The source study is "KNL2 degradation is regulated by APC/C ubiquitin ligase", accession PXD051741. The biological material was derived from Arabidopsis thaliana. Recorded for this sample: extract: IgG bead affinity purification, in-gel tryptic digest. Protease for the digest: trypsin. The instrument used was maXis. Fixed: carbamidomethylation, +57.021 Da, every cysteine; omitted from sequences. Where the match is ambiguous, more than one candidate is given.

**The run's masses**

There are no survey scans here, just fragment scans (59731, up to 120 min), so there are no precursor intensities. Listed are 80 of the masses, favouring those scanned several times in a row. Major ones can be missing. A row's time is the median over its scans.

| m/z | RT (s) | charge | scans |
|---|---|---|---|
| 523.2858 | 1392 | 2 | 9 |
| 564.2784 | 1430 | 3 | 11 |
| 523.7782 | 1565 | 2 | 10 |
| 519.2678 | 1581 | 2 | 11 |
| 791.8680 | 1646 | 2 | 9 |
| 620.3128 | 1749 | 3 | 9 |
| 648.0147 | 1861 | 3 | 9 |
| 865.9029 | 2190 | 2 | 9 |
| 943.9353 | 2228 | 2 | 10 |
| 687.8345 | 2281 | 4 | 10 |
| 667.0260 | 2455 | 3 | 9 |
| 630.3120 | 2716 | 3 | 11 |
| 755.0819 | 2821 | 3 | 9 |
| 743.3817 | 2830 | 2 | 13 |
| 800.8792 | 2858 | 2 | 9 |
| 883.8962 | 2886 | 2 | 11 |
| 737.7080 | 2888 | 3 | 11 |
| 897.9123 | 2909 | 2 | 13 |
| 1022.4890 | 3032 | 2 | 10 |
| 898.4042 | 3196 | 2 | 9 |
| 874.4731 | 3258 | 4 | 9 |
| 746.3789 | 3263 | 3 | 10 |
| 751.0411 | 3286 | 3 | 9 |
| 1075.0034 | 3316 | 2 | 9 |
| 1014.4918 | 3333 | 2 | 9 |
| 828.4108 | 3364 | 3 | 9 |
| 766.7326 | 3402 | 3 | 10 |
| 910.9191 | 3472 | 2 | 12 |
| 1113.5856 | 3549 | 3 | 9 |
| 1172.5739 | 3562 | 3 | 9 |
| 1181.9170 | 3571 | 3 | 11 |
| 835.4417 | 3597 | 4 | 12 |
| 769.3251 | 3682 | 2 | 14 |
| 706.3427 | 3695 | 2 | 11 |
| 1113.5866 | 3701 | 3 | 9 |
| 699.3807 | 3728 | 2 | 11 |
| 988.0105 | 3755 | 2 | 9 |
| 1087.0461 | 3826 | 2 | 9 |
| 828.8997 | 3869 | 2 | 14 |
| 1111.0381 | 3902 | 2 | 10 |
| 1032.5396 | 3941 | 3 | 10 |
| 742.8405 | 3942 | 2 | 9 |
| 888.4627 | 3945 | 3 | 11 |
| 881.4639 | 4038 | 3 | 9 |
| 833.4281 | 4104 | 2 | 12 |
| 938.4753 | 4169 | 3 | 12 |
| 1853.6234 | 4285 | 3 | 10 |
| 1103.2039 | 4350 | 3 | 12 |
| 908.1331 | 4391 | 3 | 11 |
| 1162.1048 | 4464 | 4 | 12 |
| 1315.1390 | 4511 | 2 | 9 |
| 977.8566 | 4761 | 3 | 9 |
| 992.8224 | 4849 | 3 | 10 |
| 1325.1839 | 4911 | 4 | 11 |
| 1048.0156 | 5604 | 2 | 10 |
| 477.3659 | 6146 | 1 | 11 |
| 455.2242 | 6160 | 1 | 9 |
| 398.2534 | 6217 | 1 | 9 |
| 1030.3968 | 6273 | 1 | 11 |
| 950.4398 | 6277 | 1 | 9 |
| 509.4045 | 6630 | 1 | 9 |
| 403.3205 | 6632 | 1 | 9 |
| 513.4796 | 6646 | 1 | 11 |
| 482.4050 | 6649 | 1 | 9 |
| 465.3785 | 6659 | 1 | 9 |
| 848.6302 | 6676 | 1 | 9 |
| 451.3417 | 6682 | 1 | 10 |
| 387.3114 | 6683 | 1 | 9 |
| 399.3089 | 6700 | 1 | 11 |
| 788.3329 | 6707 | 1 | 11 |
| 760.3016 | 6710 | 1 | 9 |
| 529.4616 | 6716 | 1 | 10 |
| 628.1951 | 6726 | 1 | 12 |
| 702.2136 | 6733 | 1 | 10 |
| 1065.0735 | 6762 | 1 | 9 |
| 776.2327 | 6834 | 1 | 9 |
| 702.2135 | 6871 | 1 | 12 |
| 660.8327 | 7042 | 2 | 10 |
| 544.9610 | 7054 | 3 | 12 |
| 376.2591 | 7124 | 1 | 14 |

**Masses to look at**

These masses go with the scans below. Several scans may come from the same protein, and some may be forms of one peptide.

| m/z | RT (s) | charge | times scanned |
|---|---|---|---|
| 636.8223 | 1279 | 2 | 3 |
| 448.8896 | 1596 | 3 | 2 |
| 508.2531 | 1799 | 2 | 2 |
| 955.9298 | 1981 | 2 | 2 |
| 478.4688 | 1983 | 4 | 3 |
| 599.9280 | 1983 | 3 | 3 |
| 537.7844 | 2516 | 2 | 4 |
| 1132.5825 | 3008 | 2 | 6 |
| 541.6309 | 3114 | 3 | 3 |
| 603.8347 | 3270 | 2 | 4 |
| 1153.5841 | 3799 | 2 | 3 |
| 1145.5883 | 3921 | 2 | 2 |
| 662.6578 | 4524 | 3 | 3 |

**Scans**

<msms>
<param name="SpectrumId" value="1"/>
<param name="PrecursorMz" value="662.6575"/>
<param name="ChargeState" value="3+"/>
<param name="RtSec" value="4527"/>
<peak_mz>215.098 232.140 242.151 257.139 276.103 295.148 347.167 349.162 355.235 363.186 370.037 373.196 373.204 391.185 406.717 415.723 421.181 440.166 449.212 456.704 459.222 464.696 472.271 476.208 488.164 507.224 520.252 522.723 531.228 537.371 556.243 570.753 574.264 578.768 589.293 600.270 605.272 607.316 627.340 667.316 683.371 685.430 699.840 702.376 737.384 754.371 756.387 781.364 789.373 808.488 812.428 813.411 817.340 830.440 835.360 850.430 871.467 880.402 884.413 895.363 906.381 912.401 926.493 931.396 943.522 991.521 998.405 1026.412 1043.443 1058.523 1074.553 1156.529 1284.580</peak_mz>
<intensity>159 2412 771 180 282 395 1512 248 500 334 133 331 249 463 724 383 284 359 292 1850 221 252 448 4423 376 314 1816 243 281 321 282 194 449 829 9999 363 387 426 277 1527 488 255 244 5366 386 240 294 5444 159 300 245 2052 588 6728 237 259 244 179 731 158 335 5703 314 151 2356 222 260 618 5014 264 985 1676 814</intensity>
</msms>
Candidate: AHPDVFNMMLQILEDGR
P(correct): 99%
Assigned peaks: {"y2": 232.140, "internal LQ": 242.151, "y5²⁺": 295.148, "y3": 347.167, "internal LQI": 355.235, "b7²⁺": 391.185, "y7-H2O²⁺": 406.717, "y7²⁺": 415.723, "b4": 421.181, "internal HPDV": 449.212, "b8²⁺": 456.704, "internal PDVF": 459.222, "y8²⁺": 472.271, "y4": 476.208, "b5": 520.252, "b10²⁺": 578.768, "y5": 589.293, "b6": 667.316, "y6": 702.376, "b7": 781.364, "y7-H2O": 812.428, "y7-NH3": 813.411, "y7": 830.440, "a8": 884.413, "b8-NH3": 895.363, "b8": 912.401, "y8-NH3": 926.493, "y8": 943.522, "b9-NH3": 1026.412, "b9": 1043.443, "y9": 1074.553, "b10": 1156.529, "b11": 1284.580}

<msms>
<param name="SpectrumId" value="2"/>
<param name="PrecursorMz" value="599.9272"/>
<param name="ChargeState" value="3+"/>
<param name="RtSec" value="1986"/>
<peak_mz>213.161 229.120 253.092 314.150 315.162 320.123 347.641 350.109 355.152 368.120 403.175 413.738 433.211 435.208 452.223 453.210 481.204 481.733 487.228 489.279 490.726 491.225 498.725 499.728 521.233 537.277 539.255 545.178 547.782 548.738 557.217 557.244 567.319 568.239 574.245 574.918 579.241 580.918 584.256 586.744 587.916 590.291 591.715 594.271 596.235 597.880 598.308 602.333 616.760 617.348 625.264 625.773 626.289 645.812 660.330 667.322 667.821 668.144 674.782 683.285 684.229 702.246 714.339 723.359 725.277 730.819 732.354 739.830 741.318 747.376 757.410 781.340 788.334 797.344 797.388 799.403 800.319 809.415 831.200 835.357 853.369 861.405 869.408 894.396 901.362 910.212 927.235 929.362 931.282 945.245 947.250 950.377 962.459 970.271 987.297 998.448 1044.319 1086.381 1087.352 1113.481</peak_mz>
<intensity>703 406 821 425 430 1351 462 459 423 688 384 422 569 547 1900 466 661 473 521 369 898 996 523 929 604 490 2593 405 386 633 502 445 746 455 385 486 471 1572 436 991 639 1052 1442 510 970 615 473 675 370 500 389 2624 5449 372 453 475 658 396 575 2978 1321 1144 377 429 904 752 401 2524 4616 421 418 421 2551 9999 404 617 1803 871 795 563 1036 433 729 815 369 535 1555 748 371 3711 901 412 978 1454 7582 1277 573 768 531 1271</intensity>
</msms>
Candidate: GFDLDHDEKDSSYNR
P(correct): 99%
Assigned peaks: {"internal DH": 253.092, "b3": 320.123, "internal DHD": 368.120, "b4": 433.211, "y7²⁺": 435.208, "y3": 452.223, "internal DLDH": 481.204, "y8-H2O²⁺": 490.726, "y8-H2O²⁺+i": 491.225, "y8²⁺": 499.728, "y4": 539.255, "y9²⁺": 557.244, "y14³⁺": 580.918, "b10²⁺": 586.744, "y10-H2O²⁺": 616.760, "y10²⁺": 625.773, "y5": 626.289, "y11²⁺": 683.285, "y12-H2O²⁺": 730.819, "y12²⁺": 739.830, "y6": 741.318, "y13-H2O²⁺": 788.334, "y13²⁺": 797.344, "b7": 800.319, "y7": 869.408, "a8": 901.362, "b8": 929.362, "y8": 998.448, "y9": 1113.481}

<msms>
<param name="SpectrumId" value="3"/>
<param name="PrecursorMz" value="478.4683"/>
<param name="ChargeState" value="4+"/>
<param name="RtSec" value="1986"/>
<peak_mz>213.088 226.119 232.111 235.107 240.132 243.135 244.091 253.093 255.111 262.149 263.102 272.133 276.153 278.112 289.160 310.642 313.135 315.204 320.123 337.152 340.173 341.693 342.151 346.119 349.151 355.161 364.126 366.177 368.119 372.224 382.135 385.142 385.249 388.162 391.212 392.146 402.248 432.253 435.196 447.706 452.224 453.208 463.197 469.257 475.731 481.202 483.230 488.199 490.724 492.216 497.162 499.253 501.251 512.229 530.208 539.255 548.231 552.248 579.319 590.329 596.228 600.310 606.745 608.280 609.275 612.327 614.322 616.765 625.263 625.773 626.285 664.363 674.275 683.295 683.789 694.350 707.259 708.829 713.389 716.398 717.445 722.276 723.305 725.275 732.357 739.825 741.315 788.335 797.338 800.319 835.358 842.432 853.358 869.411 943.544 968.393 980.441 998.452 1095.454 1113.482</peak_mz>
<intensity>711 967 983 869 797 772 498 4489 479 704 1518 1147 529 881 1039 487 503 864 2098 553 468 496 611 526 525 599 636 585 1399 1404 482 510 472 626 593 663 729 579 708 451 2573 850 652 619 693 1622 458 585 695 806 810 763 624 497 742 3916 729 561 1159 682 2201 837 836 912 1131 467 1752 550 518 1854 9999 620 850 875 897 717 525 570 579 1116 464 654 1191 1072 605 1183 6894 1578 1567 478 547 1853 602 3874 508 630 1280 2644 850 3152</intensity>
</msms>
Relative to scan 2, this peptide measures about 113.08 Da heavier. Recurring here: that scan's y6, y7, y8, y9, y10²⁺, y11²⁺, y12²⁺ and y13²⁺.
Candidate: IGFDLDHDEKDSSYNR
P(correct): 99%
Assigned peaks: {"internal FD-CO": 235.107, "internal DH": 253.093, "internal FD": 263.102, "y2-NH3": 272.133, "internal YN": 278.112, "y2": 289.160, "internal GFD": 320.123, "internal HDE-H2O": 364.126, "internal LDH": 366.177, "internal DHD": 368.119, "internal HDE": 382.135, "y3-NH3": 435.196, "y3": 452.224, "internal DLDH": 481.202, "internal DEKD": 488.199, "y8-H2O²⁺": 490.724, "internal DHDE": 497.162, "y4": 539.255, "y9-H2O²⁺": 548.231, "y5-H2O": 608.280, "y10-H2O²⁺": 616.765, "y10²⁺": 625.773, "y5": 626.285, "y11-H2O²⁺": 674.275, "y11²⁺": 683.295, "y6-H2O": 723.305, "y12²⁺": 739.825, "y6": 741.315, "y13-H2O²⁺": 788.335, "y13²⁺": 797.338, "y7": 869.411, "y8-H2O": 980.441, "y8": 998.452, "y9-H2O": 1095.454, "y9": 1113.482}

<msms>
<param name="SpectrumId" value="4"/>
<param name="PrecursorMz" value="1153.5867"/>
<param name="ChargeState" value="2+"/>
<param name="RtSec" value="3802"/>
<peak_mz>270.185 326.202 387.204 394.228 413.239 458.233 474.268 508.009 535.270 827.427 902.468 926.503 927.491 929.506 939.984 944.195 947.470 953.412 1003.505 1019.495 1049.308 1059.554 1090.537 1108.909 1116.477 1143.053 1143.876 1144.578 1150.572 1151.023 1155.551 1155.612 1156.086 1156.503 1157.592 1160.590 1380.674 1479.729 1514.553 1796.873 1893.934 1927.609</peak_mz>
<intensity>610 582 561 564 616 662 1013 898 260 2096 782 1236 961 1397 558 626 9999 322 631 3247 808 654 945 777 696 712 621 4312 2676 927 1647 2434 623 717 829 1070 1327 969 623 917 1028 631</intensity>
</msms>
Candidate: [Acetyl]-LIGSPPGYVGYTEGGQLTEAVR
P(correct): 40%
Could also be: another sequence or form (60%)
Assigned peaks: {"b4": 413.239, "y4": 474.268, "b8": 827.427, "b9": 926.503, "y18²⁺": 947.470, "y20²⁺": 1019.495, "y10": 1059.554, "precursor-H2O²⁺": 1144.578, "y11": 1160.590, "y13": 1380.674, "y14": 1479.729, "y17": 1796.873, "y18": 1893.934}

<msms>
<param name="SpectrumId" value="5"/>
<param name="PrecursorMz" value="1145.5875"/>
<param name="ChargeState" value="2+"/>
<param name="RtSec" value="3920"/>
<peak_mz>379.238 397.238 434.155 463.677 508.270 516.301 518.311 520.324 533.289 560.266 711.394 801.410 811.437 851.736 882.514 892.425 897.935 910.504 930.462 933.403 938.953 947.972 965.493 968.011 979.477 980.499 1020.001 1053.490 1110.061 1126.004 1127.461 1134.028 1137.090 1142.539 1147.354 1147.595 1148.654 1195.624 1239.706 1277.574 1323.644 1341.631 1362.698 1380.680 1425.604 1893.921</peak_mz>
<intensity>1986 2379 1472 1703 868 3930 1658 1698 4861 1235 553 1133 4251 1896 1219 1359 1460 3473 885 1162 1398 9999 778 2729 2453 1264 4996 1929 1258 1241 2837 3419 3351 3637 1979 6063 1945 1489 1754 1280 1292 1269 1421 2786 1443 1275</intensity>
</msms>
Candidate: [Delta:H(2)C(2)]-LIGSPPGYVGYTEGGQLTEAVR
P(correct): 40%
Could also be: another sequence or form (60%)
Assigned peaks: {"b4-H2O": 379.238, "b4": 397.238, "b8": 811.437, "b9": 910.504, "y18-NH3²⁺": 938.953, "precursor-NH3²⁺": 1137.090, "y12": 1323.644, "y13": 1380.680, "y18": 1893.921}

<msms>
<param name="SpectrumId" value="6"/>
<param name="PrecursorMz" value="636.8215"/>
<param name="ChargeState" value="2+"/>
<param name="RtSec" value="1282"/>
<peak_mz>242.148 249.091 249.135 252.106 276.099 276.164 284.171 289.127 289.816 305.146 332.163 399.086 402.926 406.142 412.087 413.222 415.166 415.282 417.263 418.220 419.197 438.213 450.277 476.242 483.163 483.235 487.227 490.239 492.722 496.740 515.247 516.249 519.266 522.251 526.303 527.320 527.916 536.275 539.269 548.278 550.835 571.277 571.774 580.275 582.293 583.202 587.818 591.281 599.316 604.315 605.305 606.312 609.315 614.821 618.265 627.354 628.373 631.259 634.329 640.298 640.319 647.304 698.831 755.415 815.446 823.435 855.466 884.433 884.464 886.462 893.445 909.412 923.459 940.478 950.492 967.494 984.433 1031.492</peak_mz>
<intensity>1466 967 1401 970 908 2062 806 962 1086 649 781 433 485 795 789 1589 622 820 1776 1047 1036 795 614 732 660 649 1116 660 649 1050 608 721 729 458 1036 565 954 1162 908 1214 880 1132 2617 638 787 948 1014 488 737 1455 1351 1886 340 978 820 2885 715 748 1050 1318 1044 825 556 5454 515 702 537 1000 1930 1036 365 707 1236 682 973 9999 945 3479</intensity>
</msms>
Candidate: LQM[Oxidation]EQTLHTR
P(correct): 99%
Assigned peaks: {"b2": 242.148, "y2": 276.164, "y3": 413.222, "b8-H2O²⁺": 490.239, "y8²⁺": 516.249, "y4": 526.303, "y9-CH4SO²⁺": 548.278, "y9-H2O²⁺": 571.277, "y9-NH3²⁺": 571.774, "y9²⁺": 580.275, "y5": 627.354, "y6": 755.415, "y7": 884.464, "y8-CH4SO": 967.494, "y8": 1031.492}

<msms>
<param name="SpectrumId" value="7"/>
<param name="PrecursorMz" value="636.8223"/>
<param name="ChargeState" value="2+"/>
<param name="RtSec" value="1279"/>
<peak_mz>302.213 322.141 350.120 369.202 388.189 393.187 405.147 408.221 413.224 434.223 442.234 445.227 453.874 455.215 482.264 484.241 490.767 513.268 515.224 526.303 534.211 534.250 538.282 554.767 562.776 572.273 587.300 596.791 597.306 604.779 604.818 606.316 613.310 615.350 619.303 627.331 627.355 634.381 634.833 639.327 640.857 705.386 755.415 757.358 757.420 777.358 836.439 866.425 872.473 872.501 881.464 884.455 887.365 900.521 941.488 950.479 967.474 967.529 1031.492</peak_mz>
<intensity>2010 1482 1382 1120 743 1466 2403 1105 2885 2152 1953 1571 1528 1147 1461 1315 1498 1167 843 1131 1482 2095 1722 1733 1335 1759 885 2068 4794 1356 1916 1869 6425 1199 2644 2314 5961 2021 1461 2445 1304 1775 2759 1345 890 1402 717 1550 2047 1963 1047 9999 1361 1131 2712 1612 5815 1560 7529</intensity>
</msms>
The same precursor as scan 6 and at about the same time. Recurring here: that scan's y3, y4, y5, y6, y7 and y8.
Candidate: LQM[Oxidation]EQTLHTR
P(correct): 99%
Assigned peaks: {"y6-H2O²⁺": 369.202, "y3": 413.224, "y7-NH3²⁺": 434.223, "y4": 526.303, "precursor-CH4SO²⁺": 604.818, "y5": 627.355, "y6": 755.415, "y7": 884.455, "y8": 1031.492}

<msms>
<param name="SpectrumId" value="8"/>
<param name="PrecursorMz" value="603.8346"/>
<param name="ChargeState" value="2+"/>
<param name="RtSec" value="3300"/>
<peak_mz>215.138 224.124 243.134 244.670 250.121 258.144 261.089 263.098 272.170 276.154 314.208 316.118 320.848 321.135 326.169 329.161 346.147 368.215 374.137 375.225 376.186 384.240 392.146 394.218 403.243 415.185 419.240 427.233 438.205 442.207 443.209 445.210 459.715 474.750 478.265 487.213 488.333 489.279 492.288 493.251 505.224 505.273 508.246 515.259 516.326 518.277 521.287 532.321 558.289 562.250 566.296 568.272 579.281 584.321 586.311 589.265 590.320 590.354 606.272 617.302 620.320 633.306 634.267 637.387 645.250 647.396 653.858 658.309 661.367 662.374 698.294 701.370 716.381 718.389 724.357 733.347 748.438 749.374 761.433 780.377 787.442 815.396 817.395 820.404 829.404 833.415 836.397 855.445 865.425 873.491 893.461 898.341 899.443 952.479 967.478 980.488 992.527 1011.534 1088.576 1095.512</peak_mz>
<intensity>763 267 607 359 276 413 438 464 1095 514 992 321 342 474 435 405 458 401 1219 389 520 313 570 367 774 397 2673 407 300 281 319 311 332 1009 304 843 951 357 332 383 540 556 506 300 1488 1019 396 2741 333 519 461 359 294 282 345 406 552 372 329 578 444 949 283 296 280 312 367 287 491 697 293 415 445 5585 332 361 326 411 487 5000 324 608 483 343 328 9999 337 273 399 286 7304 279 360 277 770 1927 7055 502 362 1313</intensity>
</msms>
Candidate: TLVLFDEIEK
P(correct): 99%
Assigned peaks: {"b2": 215.138, "y2-H2O": 258.144, "y2": 276.154, "b3": 314.208, "internal LFD": 376.186, "internal FDE": 392.146, "internal LFDE": 505.224, "y4": 518.277, "y5": 633.306, "y6": 780.377, "y7": 893.461, "y8": 992.527, "y9-NH3": 1088.576}

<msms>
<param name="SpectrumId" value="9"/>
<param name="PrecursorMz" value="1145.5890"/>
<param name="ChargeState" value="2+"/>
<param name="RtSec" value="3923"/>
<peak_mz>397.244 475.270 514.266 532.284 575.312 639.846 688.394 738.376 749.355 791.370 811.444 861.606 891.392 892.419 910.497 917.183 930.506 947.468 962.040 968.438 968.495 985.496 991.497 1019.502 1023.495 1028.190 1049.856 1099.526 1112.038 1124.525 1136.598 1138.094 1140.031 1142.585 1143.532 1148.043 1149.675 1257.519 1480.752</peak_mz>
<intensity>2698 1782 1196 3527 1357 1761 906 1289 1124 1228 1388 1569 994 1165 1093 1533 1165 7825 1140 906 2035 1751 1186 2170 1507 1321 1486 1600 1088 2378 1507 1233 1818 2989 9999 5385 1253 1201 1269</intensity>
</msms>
Candidate: [Delta:H(2)C(2)]-LIGSPPGYVGYTEGGQLTEAVR
P(correct): 40%
Could also be: another sequence or form (60%)
Assigned peaks: {"b4": 397.244, "internal PPGYV": 514.266, "y5": 575.312, "y6": 688.394, "b8": 811.444, "b9": 910.497, "y9": 930.506, "y18²⁺": 947.468, "y20²⁺": 1019.502, "precursor-H2O²⁺": 1136.598, "y11-H2O": 1142.585}

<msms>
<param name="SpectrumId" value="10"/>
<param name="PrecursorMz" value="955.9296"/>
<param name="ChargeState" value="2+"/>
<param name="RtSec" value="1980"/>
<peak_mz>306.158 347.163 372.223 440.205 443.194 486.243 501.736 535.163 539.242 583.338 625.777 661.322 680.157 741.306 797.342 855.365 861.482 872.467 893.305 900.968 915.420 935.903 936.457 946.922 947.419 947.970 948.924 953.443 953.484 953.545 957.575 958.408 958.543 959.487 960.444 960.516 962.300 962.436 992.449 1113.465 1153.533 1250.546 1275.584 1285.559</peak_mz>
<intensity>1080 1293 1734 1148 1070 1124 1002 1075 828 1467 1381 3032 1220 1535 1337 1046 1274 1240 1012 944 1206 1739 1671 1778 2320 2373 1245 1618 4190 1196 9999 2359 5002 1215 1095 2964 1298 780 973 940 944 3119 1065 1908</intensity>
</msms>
The same neutral mass as scan 3, at another charge and at about the same time. Shared peaks include scan 3's y6, y9, y10²⁺ and y13²⁺.
Candidate: IGFDLDHDEKDSSYNR
P(correct): 90%
Assigned peaks: {"y10²⁺": 625.777, "b6": 661.322, "y6": 741.306, "y13²⁺": 797.342, "precursor-H2O²⁺": 946.922, "precursor-NH3²⁺": 947.419, "y9": 1113.465, "b10-NH3": 1153.533, "y10": 1250.546, "b11": 1285.559}

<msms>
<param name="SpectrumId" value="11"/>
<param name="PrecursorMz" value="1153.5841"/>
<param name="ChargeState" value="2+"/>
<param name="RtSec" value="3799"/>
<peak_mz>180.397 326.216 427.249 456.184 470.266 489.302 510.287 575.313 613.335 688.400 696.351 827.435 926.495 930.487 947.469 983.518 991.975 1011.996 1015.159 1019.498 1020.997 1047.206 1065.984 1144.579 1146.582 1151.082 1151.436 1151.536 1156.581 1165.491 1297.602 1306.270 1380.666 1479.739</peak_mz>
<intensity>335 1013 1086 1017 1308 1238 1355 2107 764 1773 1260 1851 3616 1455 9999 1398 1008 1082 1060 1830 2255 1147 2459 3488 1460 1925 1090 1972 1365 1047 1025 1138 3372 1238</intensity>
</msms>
Candidate: [Acetyl]-LIGSPPGYVGYTEGGQLTEAVR
P(correct): 40%
Could also be: another sequence or form (60%)
Assigned peaks: {"b5": 510.287, "y5": 575.313, "y6": 688.400, "b8": 827.435, "b9": 926.495, "y9": 930.487, "y18²⁺": 947.469, "b10": 983.518, "y20²⁺": 1019.498, "precursor-H2O²⁺": 1144.579, "b11": 1146.582, "y13": 1380.666, "y14": 1479.739}

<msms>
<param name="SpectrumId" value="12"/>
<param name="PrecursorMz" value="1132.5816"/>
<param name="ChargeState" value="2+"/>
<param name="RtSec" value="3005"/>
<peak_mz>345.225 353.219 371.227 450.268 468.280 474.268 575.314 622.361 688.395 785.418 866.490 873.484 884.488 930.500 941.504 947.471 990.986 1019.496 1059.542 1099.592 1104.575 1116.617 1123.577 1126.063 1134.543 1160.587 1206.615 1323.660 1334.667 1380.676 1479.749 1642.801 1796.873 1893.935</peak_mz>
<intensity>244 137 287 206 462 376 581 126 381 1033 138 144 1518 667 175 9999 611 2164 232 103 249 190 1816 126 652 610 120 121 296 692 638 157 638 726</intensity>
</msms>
Candidate: LIGSPPGYVGYTEGGQLTEAVR
P(correct): 99%
Assigned peaks: {"y3": 345.225, "b4-H2O": 353.219, "b4": 371.227, "b5-H2O": 450.268, "b5": 468.280, "y4": 474.268, "y5": 575.314, "b7": 622.361, "y6": 688.395, "b8": 785.418, "b9-H2O": 866.490, "y8": 873.484, "b9": 884.488, "y9": 930.500, "b10": 941.504, "y18²⁺": 947.471, "y19²⁺": 990.986, "y20²⁺": 1019.496, "y10": 1059.542, "b11": 1104.575, "precursor-H2O²⁺": 1123.577, "y11": 1160.587, "y12": 1323.660, "b13": 1334.667, "y13": 1380.676, "y14": 1479.749, "y15": 1642.801, "y17": 1796.873, "y18": 1893.935}

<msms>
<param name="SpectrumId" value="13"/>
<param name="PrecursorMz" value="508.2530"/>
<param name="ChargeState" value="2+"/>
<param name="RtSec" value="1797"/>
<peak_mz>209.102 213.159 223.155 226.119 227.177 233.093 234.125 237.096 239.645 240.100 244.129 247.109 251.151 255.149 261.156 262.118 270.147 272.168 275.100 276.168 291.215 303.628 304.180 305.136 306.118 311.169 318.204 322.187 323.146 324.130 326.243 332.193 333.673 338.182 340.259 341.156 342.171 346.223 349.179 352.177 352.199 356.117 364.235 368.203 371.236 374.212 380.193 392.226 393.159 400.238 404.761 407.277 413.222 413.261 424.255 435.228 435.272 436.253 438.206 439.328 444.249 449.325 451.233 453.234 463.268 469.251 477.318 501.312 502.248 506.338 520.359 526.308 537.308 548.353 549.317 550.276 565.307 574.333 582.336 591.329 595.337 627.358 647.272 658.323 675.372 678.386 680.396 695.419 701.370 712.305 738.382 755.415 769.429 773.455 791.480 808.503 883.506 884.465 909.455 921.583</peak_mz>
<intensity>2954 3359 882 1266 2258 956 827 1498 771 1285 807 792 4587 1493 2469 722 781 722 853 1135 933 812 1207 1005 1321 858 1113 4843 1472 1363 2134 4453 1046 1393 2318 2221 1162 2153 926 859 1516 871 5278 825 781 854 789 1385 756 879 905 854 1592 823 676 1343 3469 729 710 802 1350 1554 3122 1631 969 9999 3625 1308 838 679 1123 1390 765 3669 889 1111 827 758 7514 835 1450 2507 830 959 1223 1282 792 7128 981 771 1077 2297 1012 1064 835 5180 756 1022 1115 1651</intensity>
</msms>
Compared with scan 6, this peptide measures about 257.14 Da lighter. Shared peaks include scan 6's y2, y3, y4, y5, y6 and y7.
Candidate: MEQTLHTR
P(correct): 90%
Assigned peaks: {"a2": 233.093, "y4-NH3²⁺": 255.149, "y2": 276.168, "y3": 413.222, "y4": 526.308, "y5": 627.358, "y6-NH3": 738.382, "y6": 755.415, "y7": 884.465}

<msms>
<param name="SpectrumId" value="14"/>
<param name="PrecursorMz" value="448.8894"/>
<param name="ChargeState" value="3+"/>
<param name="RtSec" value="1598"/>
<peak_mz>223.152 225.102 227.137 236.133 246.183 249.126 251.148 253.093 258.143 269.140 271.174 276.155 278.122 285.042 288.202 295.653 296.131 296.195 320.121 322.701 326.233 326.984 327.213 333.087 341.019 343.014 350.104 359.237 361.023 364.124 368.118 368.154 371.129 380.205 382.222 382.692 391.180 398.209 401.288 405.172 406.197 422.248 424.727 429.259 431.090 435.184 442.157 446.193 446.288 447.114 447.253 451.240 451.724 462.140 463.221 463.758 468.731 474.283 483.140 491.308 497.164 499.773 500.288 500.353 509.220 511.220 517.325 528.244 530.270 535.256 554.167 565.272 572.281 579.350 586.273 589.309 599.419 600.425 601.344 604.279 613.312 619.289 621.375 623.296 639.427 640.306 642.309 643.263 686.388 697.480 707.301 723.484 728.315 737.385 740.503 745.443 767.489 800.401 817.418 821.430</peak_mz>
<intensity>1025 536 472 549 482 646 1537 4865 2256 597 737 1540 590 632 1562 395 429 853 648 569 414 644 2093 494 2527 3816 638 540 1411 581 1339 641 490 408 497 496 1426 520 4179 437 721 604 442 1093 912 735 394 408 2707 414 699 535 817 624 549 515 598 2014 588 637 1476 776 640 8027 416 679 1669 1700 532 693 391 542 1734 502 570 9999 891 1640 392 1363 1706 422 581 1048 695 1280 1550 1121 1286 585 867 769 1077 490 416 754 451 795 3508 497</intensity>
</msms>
Candidate: RIGFDLDHDEK
P(correct): 99%
Assigned peaks: {"y2-H2O": 258.143, "y2": 276.155, "internal GFD": 320.121, "b3": 327.213, "internal DHD": 368.118, "y3": 391.180, "a4": 446.288, "b8-H2O²⁺": 468.731, "b4": 474.283, "internal DHDE": 497.164, "y4-NH3": 511.220, "y4": 528.244, "b9²⁺": 535.256, "b5-NH3": 572.281, "y10-NH3²⁺": 586.273, "b5": 589.309, "y5": 643.263, "b7-NH3": 800.401, "b7": 817.418}

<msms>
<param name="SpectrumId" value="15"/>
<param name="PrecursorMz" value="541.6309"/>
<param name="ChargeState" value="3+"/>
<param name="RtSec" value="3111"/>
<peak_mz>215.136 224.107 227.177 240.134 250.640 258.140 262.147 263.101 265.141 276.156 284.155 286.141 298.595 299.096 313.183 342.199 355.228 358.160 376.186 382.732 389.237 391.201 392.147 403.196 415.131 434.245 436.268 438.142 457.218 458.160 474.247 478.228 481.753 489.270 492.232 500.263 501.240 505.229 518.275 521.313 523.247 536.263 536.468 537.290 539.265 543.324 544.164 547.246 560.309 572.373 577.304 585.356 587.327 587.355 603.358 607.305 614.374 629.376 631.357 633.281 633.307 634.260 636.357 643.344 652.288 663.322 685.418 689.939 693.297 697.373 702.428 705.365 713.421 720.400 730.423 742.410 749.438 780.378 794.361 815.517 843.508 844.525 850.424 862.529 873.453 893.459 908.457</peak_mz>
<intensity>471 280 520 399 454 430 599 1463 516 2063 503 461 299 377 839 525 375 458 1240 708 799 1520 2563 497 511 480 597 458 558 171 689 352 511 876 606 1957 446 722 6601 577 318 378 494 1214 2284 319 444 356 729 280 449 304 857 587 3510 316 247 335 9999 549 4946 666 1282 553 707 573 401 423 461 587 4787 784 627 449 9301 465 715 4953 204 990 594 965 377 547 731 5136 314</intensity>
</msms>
Relative to scan 8, the neutral mass is about 416.22 Da heavier. Shared peaks include that scan's y2, y5, y6 and y7. Shifted by that mass: that scan's b2 to 631.357 (b5 here), b3 to 730.423 (b6 here).
Candidate: RPYTLVLFDEIEK
P(correct): 99%
Assigned peaks: {"y4-H2O²⁺": 250.640, "y2-H2O": 258.140, "internal FD": 263.101, "y2": 276.156, "internal DEI": 358.160, "internal LFD": 376.186, "y3": 389.237, "internal FDE": 392.147, "b4-H2O": 500.263, "b4-NH3": 501.240, "internal LFDE": 505.229, "b4": 518.275, "a5": 603.358, "b5": 631.357, "y5": 633.307, "a6": 702.428, "b6": 730.423, "y6": 780.378, "a7": 815.517, "b7": 843.508, "y7": 893.459}

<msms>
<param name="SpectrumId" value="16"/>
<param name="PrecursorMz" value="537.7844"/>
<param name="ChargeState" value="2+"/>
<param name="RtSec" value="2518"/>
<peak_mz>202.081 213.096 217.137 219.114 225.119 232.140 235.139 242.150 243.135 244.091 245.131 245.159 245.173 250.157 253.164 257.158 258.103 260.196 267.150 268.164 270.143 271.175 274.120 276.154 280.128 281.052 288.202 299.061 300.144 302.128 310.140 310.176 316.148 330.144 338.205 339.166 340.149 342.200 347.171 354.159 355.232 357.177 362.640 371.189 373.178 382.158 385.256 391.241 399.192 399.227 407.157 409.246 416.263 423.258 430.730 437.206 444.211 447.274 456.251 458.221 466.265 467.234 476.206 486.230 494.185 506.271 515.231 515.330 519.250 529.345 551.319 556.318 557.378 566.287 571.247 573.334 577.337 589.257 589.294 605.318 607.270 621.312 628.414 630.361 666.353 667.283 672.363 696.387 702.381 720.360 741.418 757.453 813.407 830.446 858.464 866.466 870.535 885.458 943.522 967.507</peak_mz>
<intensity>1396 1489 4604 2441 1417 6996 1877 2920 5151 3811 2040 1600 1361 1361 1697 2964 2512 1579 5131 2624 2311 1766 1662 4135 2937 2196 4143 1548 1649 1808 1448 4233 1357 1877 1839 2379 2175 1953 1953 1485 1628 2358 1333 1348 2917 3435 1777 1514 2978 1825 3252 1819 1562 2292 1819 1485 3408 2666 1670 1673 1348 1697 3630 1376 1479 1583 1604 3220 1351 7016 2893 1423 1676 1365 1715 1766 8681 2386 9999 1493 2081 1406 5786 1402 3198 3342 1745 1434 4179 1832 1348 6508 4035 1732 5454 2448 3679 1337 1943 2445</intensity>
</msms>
Against scan 1, the neutral mass is about 911.40 Da lighter. Shared peaks include that scan's y2, y3, y4, y5, y6, y7 and y8. Moved by the same mass: scan 1's b10 to 245.131 (b2 here).
Candidate: MLQILEDGR
P(correct): 99%
Assigned peaks: {"a2": 217.137, "y2": 232.140, "b2": 245.131, "y3-NH3": 330.144, "y3": 347.171, "y4": 476.206, "y5": 589.294, "y6": 702.381, "y7-NH3": 813.407, "y7": 830.446, "y8": 943.522}

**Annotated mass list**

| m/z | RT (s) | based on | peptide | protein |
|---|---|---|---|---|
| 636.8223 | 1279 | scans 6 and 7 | LQM[Oxidation]EQTLHTR | CLPC2 |
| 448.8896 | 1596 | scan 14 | RIGFDLDHDEK | CLPC2 |
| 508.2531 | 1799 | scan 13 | MEQTLHTR | CLPC2 |
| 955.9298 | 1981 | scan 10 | IGFDLDHDEKDSSYNR | CLPC2 |
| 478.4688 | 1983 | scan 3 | IGFDLDHDEKDSSYNR | CLPC2 |
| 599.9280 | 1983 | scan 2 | GFDLDHDEKDSSYNR | CLPC2 |
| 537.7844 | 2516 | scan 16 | MLQILEDGR | CLPC2 (or a close relative) |
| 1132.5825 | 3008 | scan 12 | LIGSPPGYVGYTEGGQLTEAVR | CLPC2 (or a close relative) |
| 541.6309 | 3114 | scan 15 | RPYTLVLFDEIEK | CLPC2 |
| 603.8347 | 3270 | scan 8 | TLVLFDEIEK | CLPC2 |
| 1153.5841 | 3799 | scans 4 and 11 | [Acetyl]-LIGSPPGYVGYTEGGQLTEAVR (only a guess) | CLPC2 (or a close relative), if the peptide is right |
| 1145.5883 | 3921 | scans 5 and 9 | [Delta:H(2)C(2)]-LIGSPPGYVGYTEGGQLTEAVR (only a guess) | CLPC2 (or a close relative), if the peptide is right |
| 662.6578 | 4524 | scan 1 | AHPDVFNMMLQILEDGR | CLPC2 (or a close relative) |

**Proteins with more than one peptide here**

- Scans 1, 2, 3, 6, 7, 8, 10, 12, 13, 14, 15 and 16: 10 peptides of Chaperone protein ClpC2, chloroplastic (CLPC2, Q9SXJ7). These scans cover residues 621-630, 707-728, 730-759 and 792-808 of its 952 residues. 3 of the peptides could also come from a close relative. Scans 4, 5, 9 and 11 may belong here too.